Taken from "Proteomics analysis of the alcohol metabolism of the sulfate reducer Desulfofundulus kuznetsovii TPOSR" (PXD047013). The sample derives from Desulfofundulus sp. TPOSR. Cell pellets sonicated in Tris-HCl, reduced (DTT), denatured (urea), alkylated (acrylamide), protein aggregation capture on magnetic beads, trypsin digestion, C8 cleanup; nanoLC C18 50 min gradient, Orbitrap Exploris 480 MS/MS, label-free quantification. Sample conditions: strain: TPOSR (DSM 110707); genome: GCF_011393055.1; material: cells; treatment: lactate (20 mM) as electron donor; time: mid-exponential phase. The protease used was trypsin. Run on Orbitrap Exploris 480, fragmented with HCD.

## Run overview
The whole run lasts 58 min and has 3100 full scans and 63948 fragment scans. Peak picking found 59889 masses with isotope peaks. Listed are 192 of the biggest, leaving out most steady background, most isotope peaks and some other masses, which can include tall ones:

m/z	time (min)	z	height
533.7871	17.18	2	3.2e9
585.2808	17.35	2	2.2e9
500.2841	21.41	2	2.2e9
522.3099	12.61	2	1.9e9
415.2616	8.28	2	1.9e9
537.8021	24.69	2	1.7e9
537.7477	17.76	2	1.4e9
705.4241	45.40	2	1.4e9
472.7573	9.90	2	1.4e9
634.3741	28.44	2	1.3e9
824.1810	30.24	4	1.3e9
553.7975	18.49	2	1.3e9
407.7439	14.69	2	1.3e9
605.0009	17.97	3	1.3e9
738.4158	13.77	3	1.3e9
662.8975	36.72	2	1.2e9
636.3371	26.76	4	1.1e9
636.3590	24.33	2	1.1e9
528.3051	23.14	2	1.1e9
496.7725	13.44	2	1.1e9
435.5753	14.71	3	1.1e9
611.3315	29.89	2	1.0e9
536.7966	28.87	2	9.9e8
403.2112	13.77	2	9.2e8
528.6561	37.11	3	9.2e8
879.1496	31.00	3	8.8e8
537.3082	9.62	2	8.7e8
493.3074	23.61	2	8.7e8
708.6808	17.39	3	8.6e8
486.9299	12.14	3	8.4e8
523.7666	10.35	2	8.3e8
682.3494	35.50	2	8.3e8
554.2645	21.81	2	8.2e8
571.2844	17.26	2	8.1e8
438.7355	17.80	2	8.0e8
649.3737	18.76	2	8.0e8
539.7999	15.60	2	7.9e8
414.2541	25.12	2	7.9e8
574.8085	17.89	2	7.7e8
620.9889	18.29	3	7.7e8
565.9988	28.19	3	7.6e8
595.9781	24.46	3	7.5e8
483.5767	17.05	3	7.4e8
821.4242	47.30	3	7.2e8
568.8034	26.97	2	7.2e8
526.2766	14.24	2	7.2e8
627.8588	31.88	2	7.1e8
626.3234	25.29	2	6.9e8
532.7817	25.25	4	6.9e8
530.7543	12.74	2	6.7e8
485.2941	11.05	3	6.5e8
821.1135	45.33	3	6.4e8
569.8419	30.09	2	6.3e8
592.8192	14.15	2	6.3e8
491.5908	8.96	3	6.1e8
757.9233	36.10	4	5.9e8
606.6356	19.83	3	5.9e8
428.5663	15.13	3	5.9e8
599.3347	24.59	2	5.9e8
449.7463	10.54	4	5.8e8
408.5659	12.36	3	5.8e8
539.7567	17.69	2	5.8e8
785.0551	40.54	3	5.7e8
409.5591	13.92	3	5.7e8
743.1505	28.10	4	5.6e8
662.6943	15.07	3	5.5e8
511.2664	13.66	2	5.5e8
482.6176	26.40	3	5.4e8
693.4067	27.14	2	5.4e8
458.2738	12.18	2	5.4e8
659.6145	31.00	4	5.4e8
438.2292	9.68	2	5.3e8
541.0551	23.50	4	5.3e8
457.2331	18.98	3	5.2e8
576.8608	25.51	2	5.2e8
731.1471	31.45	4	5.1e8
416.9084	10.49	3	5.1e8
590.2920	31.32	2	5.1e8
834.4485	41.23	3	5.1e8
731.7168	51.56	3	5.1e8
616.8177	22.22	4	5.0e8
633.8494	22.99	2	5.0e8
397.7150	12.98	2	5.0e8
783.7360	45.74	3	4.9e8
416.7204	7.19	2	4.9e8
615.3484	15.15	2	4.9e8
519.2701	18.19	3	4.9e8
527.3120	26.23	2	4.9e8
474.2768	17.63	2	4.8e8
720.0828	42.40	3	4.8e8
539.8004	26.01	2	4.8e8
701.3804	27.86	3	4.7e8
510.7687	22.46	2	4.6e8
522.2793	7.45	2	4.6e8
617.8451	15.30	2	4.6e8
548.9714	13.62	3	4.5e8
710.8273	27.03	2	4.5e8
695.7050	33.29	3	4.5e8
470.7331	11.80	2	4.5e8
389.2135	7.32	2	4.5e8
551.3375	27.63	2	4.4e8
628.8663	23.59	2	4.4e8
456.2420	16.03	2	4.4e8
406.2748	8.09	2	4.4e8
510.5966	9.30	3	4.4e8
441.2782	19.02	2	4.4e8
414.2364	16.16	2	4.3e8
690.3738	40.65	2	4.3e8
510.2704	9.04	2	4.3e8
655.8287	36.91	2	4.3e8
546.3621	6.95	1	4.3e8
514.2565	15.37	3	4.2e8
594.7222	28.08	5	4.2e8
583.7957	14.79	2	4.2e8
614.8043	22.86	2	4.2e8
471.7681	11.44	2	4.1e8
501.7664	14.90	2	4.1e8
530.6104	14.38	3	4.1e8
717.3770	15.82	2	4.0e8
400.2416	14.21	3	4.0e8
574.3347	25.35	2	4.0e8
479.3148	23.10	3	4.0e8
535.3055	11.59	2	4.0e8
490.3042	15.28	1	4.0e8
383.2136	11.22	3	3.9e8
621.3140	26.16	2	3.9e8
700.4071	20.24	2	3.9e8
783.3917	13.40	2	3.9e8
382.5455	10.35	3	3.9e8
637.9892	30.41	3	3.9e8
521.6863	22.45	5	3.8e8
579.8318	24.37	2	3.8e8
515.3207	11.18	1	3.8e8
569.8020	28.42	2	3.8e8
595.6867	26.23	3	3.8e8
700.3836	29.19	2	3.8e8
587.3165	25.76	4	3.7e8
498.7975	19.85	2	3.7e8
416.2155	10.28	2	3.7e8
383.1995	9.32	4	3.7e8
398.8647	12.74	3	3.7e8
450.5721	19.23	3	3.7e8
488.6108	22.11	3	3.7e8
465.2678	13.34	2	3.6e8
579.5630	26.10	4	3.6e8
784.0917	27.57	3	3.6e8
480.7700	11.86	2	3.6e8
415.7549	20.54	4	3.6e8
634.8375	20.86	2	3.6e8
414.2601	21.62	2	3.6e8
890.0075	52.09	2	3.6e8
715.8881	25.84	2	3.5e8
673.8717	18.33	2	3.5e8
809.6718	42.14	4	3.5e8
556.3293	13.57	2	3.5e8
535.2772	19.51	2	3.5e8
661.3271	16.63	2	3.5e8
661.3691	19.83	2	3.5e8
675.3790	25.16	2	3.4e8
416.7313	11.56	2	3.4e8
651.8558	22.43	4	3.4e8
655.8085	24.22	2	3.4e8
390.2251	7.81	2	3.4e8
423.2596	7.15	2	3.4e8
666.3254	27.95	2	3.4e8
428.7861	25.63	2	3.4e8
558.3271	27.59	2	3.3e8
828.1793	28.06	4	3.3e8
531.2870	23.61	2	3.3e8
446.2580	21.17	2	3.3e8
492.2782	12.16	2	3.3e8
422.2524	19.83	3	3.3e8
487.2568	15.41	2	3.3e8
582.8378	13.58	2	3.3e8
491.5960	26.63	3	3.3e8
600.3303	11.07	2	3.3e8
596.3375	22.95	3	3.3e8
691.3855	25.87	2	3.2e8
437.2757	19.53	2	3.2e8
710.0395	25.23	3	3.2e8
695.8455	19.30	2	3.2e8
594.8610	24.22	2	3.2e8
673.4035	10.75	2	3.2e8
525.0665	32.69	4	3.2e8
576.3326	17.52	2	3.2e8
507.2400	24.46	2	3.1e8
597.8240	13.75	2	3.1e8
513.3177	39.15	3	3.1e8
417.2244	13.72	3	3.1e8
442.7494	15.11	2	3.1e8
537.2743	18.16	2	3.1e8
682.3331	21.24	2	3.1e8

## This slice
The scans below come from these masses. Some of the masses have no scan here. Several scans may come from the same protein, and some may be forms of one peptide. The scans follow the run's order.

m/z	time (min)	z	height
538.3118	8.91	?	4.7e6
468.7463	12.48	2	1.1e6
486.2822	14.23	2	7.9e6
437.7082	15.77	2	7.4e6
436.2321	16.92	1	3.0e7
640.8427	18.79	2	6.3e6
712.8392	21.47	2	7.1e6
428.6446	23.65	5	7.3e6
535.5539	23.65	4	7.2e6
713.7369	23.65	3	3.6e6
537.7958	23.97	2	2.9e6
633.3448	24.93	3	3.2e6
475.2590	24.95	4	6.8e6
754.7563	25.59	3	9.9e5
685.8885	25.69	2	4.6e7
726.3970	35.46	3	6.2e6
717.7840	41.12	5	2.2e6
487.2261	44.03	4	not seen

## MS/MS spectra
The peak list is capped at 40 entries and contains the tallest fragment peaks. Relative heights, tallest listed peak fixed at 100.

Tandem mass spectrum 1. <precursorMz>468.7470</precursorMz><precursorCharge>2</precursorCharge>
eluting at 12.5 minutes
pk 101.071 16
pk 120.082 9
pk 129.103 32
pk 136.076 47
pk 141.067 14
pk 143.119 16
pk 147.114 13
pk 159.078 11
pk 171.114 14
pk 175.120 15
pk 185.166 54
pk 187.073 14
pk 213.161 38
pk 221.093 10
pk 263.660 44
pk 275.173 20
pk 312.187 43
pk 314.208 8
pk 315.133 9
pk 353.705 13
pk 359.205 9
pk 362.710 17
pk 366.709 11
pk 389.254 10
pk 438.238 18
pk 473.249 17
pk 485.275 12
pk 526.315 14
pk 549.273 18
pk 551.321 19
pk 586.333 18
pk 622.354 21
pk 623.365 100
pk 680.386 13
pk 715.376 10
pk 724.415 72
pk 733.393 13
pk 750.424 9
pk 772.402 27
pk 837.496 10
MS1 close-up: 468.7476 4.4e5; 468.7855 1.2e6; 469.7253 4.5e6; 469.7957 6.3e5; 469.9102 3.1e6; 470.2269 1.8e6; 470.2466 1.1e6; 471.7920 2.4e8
Candidate sequences: {"ADQALYGAK": 0.99}
Source protein: Diguanylate cyclase with GAF sensor (SAMN02745219_02191, A0A1M6I283, Desulfofundulus thermosubterraneus)
Identified fragments: 101.071 [imm Q], 129.103 [y1-H2O], 136.076 [imm Y], 147.114 [y1], 159.078 [a2], 187.073 [b2], 275.173 [y3], 315.133 [b3], 438.238 [y4], 551.321 [y5], 622.354 [y6], 733.393 [y7-NH3], 750.424 [y7]
Likely co-fragmented peptide: VITPHTLR, 2+, precursor 468.79. Ions: 175.120 [y1], 213.161 [b2], 314.208 [b3], 389.254 [y3], 526.315 [y4], 623.365 [y5], 724.415 [y6], 837.496 [y7]

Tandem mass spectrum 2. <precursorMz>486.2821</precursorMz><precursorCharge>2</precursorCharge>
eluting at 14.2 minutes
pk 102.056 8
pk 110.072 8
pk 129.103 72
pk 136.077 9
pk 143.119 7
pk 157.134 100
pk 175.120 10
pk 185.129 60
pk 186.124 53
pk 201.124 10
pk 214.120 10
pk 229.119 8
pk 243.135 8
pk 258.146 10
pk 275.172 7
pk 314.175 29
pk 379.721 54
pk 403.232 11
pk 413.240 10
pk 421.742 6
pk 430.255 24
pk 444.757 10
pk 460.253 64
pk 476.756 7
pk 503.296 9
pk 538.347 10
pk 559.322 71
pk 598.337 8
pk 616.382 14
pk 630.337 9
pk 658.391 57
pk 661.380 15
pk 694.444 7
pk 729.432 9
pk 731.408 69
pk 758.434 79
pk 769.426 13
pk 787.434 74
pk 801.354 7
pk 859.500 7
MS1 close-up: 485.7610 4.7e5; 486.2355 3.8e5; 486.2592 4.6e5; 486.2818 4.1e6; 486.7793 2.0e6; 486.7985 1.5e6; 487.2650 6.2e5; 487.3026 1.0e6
Candidate sequences: {"ALEVVGGAQK": 0.99}
Source protein: Acetaldehyde dehydrogenase (GFC01_10180, A0A6N7IST6, Desulfofundulus thermobenzoicus)
Identified fragments: 102.056 [imm E], 129.103 [y1-H2O], 157.134 [a2], 185.129 [b2], 201.124 [int EV-CO], 214.120 [int VGG], 229.119 [int EV], 243.135 [int LE], 258.146 [y2-NH3], 275.172 [y2], 314.175 [b3], 403.232 [y4], 413.240 [b4], 460.253 [y5], 559.322 [y6], 658.391 [y7], 769.426 [y8-H2O], 787.434 [y8]
Likely co-fragmented peptide: LKDINITR, 2+, precursor 486.80. Ions: 175.120 [y1], 503.296 [y4], 616.382 [y5], 731.408 [y6], 859.500 [y7]

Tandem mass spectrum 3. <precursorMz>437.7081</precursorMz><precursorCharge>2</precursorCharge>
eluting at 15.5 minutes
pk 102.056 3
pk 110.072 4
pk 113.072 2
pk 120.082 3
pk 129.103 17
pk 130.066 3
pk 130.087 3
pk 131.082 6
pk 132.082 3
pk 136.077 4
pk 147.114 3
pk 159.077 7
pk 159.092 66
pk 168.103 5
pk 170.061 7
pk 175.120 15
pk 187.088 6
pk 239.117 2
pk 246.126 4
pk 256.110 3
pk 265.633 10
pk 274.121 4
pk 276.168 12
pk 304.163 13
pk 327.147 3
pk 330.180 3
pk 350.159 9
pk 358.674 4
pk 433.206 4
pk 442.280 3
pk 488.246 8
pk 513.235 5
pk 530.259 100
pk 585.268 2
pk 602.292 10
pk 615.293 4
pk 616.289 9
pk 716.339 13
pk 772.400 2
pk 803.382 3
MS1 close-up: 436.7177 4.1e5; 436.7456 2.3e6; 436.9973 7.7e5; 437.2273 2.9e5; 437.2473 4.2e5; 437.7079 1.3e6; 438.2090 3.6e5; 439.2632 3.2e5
Candidate sequences: {"ASWPEER": 0.99}
Source protein: Cobalt-precorrin 4 C11-methyltransferase (SAMN02745219_00952, A0A1M6DL96, Desulfofundulus thermosubterraneus)
Identified fragments: 102.056 [imm E], 131.082 [a2], 159.077 [b2], 159.092 [imm W], 175.120 [y1], 246.126 [int SW-CO], 256.110 [int SW-H2O], 265.633 [y4 2+], 274.121 [int SW], 304.163 [y2], 327.147 [b3-H2O], 350.159 [y5-NH3 2+], 358.674 [y5 2+], 433.206 [y3], 513.235 [y4-NH3], 530.259 [y4], 716.339 [y5]

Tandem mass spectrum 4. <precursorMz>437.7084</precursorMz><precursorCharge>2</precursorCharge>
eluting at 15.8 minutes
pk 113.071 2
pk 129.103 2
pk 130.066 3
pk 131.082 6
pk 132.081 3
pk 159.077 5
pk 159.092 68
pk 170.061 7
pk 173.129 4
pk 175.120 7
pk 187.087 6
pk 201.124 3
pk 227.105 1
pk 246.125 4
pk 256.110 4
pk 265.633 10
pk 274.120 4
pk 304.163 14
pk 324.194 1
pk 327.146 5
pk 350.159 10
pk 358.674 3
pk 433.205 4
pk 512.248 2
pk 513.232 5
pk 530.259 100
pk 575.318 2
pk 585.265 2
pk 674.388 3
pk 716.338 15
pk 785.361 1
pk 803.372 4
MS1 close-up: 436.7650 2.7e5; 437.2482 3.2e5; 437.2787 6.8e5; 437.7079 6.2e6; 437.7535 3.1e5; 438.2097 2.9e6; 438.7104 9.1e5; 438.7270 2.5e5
The same precursor as scan 3 and at about the same time. The peaks in common include scan 3's b2, y1, y2, y3, y4, y4 2+, y5 and y5 2+.
Candidate sequences: {"ASWPEER": 0.99}
Source protein: Cobalt-precorrin 4 C11-methyltransferase (SAMN02745219_00952, A0A1M6DL96, Desulfofundulus thermosubterraneus)
Identified fragments: 131.082 [a2], 159.077 [b2], 159.092 [imm W], 175.120 [y1], 227.105 [int PE], 246.125 [int SW-CO], 256.110 [int SW-H2O], 265.633 [y4 2+], 274.120 [int SW], 304.163 [y2], 327.146 [b3-H2O], 350.159 [y5-NH3 2+], 358.674 [y5 2+], 433.205 [y3], 512.248 [y4-H2O], 513.232 [y4-NH3], 530.259 [y4], 716.338 [y5], 785.361 [y6-H2O], 803.372 [y6]

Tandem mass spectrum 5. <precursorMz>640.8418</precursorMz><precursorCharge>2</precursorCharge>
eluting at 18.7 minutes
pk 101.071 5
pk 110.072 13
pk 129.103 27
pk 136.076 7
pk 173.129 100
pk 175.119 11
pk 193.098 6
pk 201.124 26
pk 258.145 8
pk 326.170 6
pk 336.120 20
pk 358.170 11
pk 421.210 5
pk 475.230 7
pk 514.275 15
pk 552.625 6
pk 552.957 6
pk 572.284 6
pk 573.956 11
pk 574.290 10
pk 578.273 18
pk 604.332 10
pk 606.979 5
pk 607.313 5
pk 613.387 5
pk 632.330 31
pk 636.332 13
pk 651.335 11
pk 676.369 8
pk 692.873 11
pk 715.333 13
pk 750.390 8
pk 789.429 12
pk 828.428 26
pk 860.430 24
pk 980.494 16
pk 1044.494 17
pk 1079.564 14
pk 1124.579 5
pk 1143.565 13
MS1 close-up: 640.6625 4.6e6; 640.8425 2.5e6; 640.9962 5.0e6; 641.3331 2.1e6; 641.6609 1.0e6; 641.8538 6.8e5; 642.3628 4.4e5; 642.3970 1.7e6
Candidate sequences: {"RIQEYVPGYR": 0.90}
Source protein: Acetaldehyde dehydrogenase (GFC01_10180, A0A6N7IST6, Desulfofundulus thermobenzoicus)
Identified fragments: 101.071 [imm Q], 136.076 [imm Y], 175.119 [y1], 475.230 [y4-NH3], 574.290 [y5-NH3], 632.330 [parent-NH3 2+], 789.429 [b6], 1124.579 [y9]

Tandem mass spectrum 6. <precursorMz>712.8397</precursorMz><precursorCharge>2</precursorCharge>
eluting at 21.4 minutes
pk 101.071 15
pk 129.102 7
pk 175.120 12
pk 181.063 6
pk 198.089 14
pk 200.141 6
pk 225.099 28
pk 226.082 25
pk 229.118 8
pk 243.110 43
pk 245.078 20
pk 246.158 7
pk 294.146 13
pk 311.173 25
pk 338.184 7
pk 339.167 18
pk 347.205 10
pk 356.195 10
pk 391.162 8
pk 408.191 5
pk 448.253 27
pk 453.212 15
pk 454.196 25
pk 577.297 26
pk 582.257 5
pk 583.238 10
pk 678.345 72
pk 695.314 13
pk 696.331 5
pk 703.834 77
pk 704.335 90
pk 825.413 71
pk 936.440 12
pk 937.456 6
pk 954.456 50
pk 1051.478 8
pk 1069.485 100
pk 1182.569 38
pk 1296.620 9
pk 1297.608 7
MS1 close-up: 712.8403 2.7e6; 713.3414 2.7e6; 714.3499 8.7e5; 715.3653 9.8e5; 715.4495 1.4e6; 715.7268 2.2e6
Candidate sequences: {"QNIDEFTETTAR": 0.99}
Source protein: Acetaldehyde dehydrogenase (GFC01_10180, A0A6N7IST6, Desulfofundulus thermobenzoicus)
Identified fragments: 101.071 [a1], 175.120 [y1], 225.099 [b2-H2O], 226.082 [b2-NH3], 229.118 [int ID], 243.110 [b2], 245.078 [int DE], 246.158 [y2], 338.184 [b3-H2O], 339.167 [b3-NH3], 347.205 [y3], 356.195 [b3], 448.253 [y4], 453.212 [b4-H2O], 454.196 [b4-NH3], 577.297 [y5], 582.257 [b5-H2O], 583.238 [b5-NH3], 678.345 [y6], 703.834 [parent-H2O 2+], 704.335 [parent-H2O 2+ iso1], 825.413 [y7], 936.440 [y8-H2O], 954.456 [y8], 1051.478 [y9-H2O], 1069.485 [y9], 1182.569 [y10], 1296.620 [y11]

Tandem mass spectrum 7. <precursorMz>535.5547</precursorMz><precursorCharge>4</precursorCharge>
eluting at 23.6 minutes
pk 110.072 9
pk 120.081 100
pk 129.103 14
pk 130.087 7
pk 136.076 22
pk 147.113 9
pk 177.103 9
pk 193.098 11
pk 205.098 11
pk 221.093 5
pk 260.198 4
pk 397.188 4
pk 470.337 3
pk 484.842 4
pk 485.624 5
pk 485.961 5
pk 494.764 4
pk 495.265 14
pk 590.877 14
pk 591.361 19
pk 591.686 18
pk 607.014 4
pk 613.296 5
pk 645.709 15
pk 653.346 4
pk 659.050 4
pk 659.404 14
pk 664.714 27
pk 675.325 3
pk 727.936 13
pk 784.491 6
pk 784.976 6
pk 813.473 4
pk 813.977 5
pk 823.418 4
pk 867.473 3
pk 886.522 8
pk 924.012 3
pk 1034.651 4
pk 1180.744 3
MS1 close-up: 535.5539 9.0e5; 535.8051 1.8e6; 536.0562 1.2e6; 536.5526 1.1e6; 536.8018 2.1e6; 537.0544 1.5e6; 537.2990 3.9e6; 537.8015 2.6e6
Candidate sequences: {"FGYGFIHHPDRLTKPLIK": 0.99}
Source protein: Formate dehydrogenase subunit alpha (GFC01_00115, A0A6N7IL58, Desulfofundulus thermobenzoicus)
Identified fragments: 110.072 [imm H], 120.081 [imm F], 129.103 [y1-H2O], 130.087 [y1-NH3], 136.076 [imm Y], 147.113 [y1], 177.103 [a2], 193.098 [int GY-CO], 205.098 [b2], 221.093 [int GY], 260.198 [y2], 470.337 [y4], 484.842 [y8 2+], 485.624 [y12 3+], 485.961 [y12 3+ iso1], 590.877 [y10 2+], 645.709 [y16 3+], 659.404 [y11 2+], 664.714 [y17 3+], 727.936 [y12 2+], 886.522 [y15 2+], 1180.744 [y10]

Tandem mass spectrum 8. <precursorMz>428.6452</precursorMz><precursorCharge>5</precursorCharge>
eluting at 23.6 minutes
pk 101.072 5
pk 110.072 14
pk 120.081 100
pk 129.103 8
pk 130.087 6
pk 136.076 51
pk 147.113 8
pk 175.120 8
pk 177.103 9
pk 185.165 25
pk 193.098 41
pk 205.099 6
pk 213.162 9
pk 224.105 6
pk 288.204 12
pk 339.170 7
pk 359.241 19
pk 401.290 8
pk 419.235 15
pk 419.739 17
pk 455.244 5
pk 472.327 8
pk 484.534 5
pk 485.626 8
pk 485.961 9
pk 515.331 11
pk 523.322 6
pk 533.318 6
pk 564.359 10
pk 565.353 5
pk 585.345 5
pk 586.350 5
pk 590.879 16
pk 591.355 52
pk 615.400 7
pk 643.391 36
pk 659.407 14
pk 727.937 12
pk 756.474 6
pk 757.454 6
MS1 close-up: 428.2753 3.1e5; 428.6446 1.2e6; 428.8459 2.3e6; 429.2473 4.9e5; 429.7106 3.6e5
Same neutral mass as scan 7, in a different charge state and at about the same time. Shared peaks include scan 7's b2, y1, y10 2+, y11 2+, y12 2+ and y12 3+.
Candidate sequences: {"FGYGFIHHPDRLTKPLIK": 0.90}
Source protein: Formate dehydrogenase subunit alpha (GFC01_00115, A0A6N7IL58, Desulfofundulus thermobenzoicus)
Identified fragments: 110.072 [imm H], 120.081 [imm F], 129.103 [y1-H2O], 130.087 [y1-NH3], 136.076 [imm Y], 147.113 [y1], 177.103 [a2], 205.099 [b2], 455.244 [int GFIH], 485.626 [y12 3+], 485.961 [y12 3+ iso1], 523.322 [y13 3+], 590.879 [y10 2+], 591.355 [y15 3+], 659.407 [y11 2+], 727.937 [y12 2+]

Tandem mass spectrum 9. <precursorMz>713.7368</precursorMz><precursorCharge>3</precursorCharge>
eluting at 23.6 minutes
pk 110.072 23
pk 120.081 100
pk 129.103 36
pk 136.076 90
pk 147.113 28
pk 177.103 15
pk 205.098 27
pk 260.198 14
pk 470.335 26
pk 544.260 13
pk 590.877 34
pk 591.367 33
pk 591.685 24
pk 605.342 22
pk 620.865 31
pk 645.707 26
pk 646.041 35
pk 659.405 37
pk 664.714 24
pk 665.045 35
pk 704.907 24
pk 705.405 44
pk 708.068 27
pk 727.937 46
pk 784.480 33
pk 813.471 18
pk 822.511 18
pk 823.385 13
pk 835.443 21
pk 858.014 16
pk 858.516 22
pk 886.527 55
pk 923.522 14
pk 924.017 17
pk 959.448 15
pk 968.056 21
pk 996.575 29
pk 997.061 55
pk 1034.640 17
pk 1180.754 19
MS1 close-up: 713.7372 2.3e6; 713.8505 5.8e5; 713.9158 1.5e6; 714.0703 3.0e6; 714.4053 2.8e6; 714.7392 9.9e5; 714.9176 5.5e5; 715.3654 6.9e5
The same neutral mass as scan 8, in a different charge state and at about the same time. Recurring here: scan 8's b2, y1, y10 2+, y11 2+ and y12 2+.
Candidate sequences: {"FGYGFIHHPDRLTKPLIK": 0.99}
Source protein: Formate dehydrogenase subunit alpha (GFC01_00115, A0A6N7IL58, Desulfofundulus thermobenzoicus)
Identified fragments: 110.072 [imm H], 120.081 [imm F], 129.103 [y1-H2O], 136.076 [imm Y], 147.113 [y1], 177.103 [a2], 205.098 [b2], 260.198 [y2], 470.335 [y4], 590.877 [y10 2+], 645.707 [y16 3+], 646.041 [y16 3+ iso1], 659.405 [y11 2+], 664.714 [y17 3+], 665.045 [y17 3+ iso1], 708.068 [parent-NH3 3+], 727.937 [y12 2+], 784.480 [y13 2+], 835.443 [b14 2+], 858.014 [y14 2+], 858.516 [y14 2+ iso1], 886.527 [y15 2+], 959.448 [b8], 968.056 [y16 2+], 996.575 [y17 2+], 1180.754 [y10]

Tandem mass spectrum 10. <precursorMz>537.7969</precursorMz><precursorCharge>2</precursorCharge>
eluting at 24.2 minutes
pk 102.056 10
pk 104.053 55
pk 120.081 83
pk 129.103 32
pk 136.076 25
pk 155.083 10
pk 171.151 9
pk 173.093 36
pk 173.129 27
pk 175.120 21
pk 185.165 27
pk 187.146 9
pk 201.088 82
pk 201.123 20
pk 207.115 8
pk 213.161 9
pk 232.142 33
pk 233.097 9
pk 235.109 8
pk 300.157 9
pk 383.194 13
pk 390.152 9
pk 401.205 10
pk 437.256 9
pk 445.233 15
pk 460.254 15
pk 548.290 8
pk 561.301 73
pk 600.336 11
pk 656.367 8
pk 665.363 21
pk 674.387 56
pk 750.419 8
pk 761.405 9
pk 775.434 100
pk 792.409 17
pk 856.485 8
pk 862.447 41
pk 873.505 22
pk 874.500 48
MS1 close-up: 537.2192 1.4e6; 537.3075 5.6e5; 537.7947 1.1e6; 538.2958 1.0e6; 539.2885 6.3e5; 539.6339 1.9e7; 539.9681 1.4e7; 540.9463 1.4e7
Candidate sequences: {"AEVTLTIDGR": 0.99}
Source protein: a variant or close relative of Formate dehydrogenase subunit alpha (GFC01_00115, A0A6N7IL58, Desulfofundulus thermobenzoicus)
Identified fragments: 102.056 [imm E], 173.093 [a2], 173.129 [int VT-CO], 175.120 [y1], 201.088 [b2], 201.123 [int VT], 232.142 [y2], 300.157 [b3], 383.194 [b4-H2O], 401.205 [b4], 460.254 [y4], 561.301 [y5], 674.387 [y6], 775.434 [y7], 856.485 [y8-H2O], 874.500 [y8]

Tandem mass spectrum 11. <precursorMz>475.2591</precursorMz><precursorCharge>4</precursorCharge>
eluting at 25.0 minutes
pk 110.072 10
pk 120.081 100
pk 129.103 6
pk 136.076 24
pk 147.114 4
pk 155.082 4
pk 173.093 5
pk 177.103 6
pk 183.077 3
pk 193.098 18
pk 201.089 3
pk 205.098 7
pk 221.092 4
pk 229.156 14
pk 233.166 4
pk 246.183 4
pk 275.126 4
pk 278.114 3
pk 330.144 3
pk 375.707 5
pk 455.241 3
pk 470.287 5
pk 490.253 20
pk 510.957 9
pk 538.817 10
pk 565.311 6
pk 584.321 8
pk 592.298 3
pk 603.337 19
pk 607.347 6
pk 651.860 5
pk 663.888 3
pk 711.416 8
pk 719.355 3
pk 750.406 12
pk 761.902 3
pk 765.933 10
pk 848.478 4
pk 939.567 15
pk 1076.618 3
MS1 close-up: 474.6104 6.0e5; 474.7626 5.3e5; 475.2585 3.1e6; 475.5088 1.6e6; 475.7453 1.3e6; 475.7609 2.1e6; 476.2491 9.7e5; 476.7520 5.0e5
Relative to scan 9, the neutral mass is about 241.18 Da lighter. Recurring here: that scan's b2. Shifted by that mass, divided by the ion's charge: scan 9's y4 to 229.156 (y2 here), y10 to 939.567 (y8 here), y10 2+ to 470.287 (y8 2+ here), y11 2+ to 538.817 (y9 2+ here), y12 2+ to 607.347 (y10 2+ here).
Candidate sequences: {"FGYGFIHHPDRLTKPL": 0.99}
Source protein: Formate dehydrogenase subunit alpha (GFC01_00115, A0A6N7IL58, Desulfofundulus thermobenzoicus)
Identified fragments: 110.072 [imm H], 120.081 [imm F], 136.076 [imm Y], 177.103 [a2], 193.098 [int GY-CO], 205.098 [b2], 221.092 [int GY], 229.156 [y2], 275.126 [int HH], 278.114 [int GYG], 455.241 [int GFIH], 470.287 [y8 2+], 510.957 [y13 3+], 538.817 [y9 2+], 565.311 [y14 3+], 584.321 [y15 3+], 607.347 [y10 2+], 663.888 [y11 2+], 711.416 [int PDRLTK], 765.933 [y13 2+], 939.567 [y8], 1076.618 [y9]

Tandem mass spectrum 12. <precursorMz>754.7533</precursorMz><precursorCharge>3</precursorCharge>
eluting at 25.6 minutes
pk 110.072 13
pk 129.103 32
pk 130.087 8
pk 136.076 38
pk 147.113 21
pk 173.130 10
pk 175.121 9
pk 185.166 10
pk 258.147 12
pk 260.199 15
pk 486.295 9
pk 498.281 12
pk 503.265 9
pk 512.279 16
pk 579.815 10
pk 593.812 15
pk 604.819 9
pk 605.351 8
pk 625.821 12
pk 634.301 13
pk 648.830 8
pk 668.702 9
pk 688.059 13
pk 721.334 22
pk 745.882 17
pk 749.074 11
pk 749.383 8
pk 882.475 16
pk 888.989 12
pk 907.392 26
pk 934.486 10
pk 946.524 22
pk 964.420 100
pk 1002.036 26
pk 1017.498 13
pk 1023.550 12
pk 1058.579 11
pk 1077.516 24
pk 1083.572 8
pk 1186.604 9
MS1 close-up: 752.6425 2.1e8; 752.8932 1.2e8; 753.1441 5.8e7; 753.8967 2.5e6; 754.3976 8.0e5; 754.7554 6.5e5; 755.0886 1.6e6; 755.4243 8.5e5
Candidate sequences: {"SLGIKASHEGIDAVLREPEIK": 0.90}
Source protein: Acetaldehyde dehydrogenase (GFC01_10180, A0A6N7IST6, Desulfofundulus thermobenzoicus)
Identified fragments: 110.072 [imm H], 129.103 [y1-H2O], 130.087 [y1-NH3], 147.113 [y1], 173.130 [a2], 258.147 [b3], 260.199 [y2], 486.295 [y4], 604.819 [b12 2+], 749.074 [parent-NH3 3+], 882.475 [y16 2+], 888.989 [b17 2+], 946.524 [y17 2+], 1002.036 [b19 2+], 1058.579 [b20 2+]

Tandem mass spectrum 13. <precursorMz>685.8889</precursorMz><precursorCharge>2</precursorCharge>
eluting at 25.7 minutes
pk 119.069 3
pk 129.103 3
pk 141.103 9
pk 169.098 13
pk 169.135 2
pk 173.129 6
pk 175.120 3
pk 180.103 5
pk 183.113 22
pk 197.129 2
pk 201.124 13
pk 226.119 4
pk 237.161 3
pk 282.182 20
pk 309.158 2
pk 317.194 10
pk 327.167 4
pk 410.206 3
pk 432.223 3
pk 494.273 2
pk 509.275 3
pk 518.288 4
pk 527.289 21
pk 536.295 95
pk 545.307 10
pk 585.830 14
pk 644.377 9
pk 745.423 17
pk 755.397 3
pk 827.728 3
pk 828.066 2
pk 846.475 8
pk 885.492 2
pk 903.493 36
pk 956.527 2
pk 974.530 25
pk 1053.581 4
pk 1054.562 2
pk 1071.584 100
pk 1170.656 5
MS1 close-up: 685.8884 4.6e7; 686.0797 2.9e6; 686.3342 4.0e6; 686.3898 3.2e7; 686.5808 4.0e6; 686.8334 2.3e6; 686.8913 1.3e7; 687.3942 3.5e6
Candidate sequences: {"VTVPAGTTVLDAAR": 0.99}
Source protein: a variant or close relative of Formate dehydrogenase subunit alpha (GFC01_00115, A0A6N7IL58, Desulfofundulus thermobenzoicus)
Identified fragments: 141.103 [int PA-CO], 169.098 [int PA], 169.135 [int VP-CO], 173.129 [a2], 175.120 [y1], 183.113 [b2-H2O], 197.129 [int VP], 201.124 [b2], 226.119 [int PAG], 282.182 [b3-H2O], 317.194 [y3], 327.167 [int PAGT], 432.223 [y4], 527.289 [int PAGTTV], 536.295 [y11 2+], 545.307 [y5], 585.830 [y12 2+], 644.377 [y6], 745.423 [y7], 846.475 [y8], 885.492 [y9-H2O], 903.493 [y9], 956.527 [y10-H2O], 974.530 [y10], 1053.581 [y11-H2O], 1071.584 [y11], 1170.656 [y12]

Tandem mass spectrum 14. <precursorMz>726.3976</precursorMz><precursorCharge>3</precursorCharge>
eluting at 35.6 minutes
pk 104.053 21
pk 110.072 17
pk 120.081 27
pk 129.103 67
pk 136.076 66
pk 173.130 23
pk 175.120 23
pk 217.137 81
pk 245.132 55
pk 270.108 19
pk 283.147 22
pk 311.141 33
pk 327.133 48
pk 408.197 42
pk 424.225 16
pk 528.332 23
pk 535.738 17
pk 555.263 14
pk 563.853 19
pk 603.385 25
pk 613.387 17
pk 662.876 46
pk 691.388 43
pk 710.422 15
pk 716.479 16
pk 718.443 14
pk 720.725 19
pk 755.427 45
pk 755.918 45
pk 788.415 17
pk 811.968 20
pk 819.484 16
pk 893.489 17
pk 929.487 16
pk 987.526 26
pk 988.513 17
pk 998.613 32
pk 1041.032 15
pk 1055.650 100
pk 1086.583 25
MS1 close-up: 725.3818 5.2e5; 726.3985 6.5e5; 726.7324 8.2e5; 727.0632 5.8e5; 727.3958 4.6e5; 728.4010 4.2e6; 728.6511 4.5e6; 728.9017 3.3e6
Candidate sequences: {"M(+15.99)IFFIGAGPGDPELITVKGAK": 0.90}
Source protein: Cobalt-precorrin 4 C11-methyltransferase (SAMN02745219_00952, A0A1M6DL96, Desulfofundulus thermosubterraneus)
Identified fragments: 104.053 [imm M], 120.081 [imm F], 129.103 [y1-H2O], 270.108 [int PGD], 327.133 [int GPGD], 408.197 [b3], 528.332 [y10 2+], 555.263 [b4], 603.385 [y6], 662.876 [y13 2+], 691.388 [y14 2+], 716.479 [y7], 720.725 [parent-NH3 3+], 755.427 [y16 2+], 811.968 [y17 2+], 1055.650 [y10]

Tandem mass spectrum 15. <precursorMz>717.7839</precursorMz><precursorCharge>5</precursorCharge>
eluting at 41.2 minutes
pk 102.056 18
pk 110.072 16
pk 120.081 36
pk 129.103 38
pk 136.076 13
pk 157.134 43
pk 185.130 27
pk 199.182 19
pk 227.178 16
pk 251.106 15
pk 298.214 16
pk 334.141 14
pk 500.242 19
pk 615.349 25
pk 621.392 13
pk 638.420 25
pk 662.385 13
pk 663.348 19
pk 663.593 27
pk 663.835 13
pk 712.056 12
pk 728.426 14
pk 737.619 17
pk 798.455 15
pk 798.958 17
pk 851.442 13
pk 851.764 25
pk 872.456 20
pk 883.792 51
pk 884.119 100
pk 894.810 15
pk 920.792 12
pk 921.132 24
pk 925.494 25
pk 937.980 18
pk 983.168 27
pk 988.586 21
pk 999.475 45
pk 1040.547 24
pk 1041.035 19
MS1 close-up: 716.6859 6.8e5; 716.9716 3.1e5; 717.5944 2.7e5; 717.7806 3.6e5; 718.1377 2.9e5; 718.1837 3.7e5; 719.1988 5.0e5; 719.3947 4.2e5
Candidate sequences: {"AIIILNPAEPPIMMHNTIYTLVEHPDEDKIR as its M+1 isotope": 0.55}
Source protein: Acetaldehyde dehydrogenase (GFC01_10180, A0A6N7IST6, Desulfofundulus thermobenzoicus), if the peptide is right
Identified fragments: 102.056 [imm E], 110.072 [imm H], 136.076 [imm Y], 157.134 [a2], 185.130 [b2], 298.214 [b3], 621.392 [b6-NH3], 638.420 [b6], 851.442 [y21 3+], 872.456 [y7], 883.792 [y22 3+], 884.119 [y22 3+ iso1], 1040.547 [y17 2+]

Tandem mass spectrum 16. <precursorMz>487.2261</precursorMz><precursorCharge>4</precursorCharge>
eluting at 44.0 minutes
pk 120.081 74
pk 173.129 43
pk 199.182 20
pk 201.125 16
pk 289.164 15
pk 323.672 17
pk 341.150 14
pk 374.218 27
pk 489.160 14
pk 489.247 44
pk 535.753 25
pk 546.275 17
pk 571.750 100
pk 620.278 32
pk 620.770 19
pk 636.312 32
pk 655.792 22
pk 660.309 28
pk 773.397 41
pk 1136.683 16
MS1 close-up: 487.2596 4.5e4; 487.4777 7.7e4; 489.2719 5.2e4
Candidate sequences: {"HTLEEDGFFFSFQGER": 0.55}
Source protein: Diguanylate cyclase (GFC01_06350, A0A6N7IPD7, Desulfofundulus thermobenzoicus), if the peptide is right
Identified fragments: 120.081 [imm F], 489.247 [y4], 636.312 [y5], 655.792 [b11 2+]

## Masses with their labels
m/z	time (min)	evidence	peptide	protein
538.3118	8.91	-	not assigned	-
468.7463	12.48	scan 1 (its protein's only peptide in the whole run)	ADQALYGAK	Diguanylate cyclase with GAF sensor (A0A1M6I283) (rests on one peptide)
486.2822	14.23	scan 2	ALEVVGGAQK	Acetaldehyde dehydrogenase (A0A6N7IST6)
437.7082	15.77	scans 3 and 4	ASWPEER	Cobalt-precorrin 4 C11-methyltransferase (A0A1M6DL96)
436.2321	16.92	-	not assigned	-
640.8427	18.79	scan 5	RIQEYVPGYR	Acetaldehyde dehydrogenase (A0A6N7IST6)
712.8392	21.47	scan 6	QNIDEFTETTAR	Acetaldehyde dehydrogenase (A0A6N7IST6)
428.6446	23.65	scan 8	FGYGFIHHPDRLTKPLIK	Formate dehydrogenase subunit alpha (A0A6N7IL58)
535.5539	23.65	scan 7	FGYGFIHHPDRLTKPLIK	Formate dehydrogenase subunit alpha (A0A6N7IL58)
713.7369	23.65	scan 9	FGYGFIHHPDRLTKPLIK	Formate dehydrogenase subunit alpha (A0A6N7IL58)
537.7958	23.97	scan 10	AEVTLTIDGR	a variant or close relative of Formate dehydrogenase subunit alpha (A0A6N7IL58)
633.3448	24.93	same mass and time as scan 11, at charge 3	FGYGFIHHPDRLTKPL	Formate dehydrogenase subunit alpha (A0A6N7IL58)
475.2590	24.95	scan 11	FGYGFIHHPDRLTKPL	Formate dehydrogenase subunit alpha (A0A6N7IL58)
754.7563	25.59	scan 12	SLGIKASHEGIDAVLREPEIK	Acetaldehyde dehydrogenase (A0A6N7IST6)
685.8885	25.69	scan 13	VTVPAGTTVLDAAR	a variant or close relative of Formate dehydrogenase subunit alpha (A0A6N7IL58)
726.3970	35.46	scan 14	M(+15.99)IFFIGAGPGDPELITVKGAK	Cobalt-precorrin 4 C11-methyltransferase (A0A1M6DL96)
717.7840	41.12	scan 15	AIIILNPAEPPIMMHNTIYTLVEHPDEDKIR as its M+1 isotope (uncertain)	Acetaldehyde dehydrogenase (A0A6N7IST6), if the peptide is right
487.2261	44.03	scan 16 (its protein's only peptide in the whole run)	HTLEEDGFFFSFQGER (uncertain)	Diguanylate cyclase (A0A6N7IPD7), if the peptide is right (rests on one peptide)

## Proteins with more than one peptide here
- Scans 2, 5, 6 and 12: 4 peptides of Acetaldehyde dehydrogenase (GFC01_10180, A0A6N7IST6, Desulfofundulus thermobenzoicus). These scans cover residues 48-68, 163-184 and 226-235 of its 298 residues. Scan 15 may belong here too.
- Scans 3, 4 and 14: 2 peptides of Cobalt-precorrin 4 C11-methyltransferase (SAMN02745219_00952, A0A1M6DL96, Desulfofundulus thermosubterraneus). These scans cover residues 1-21 and 192-198 of its 251 residues.
- Scans 7, 8, 9, 10, 11 and 13: 4 peptides of Formate dehydrogenase subunit alpha (GFC01_00115, A0A6N7IL58, Desulfofundulus thermobenzoicus) or of its close relatives.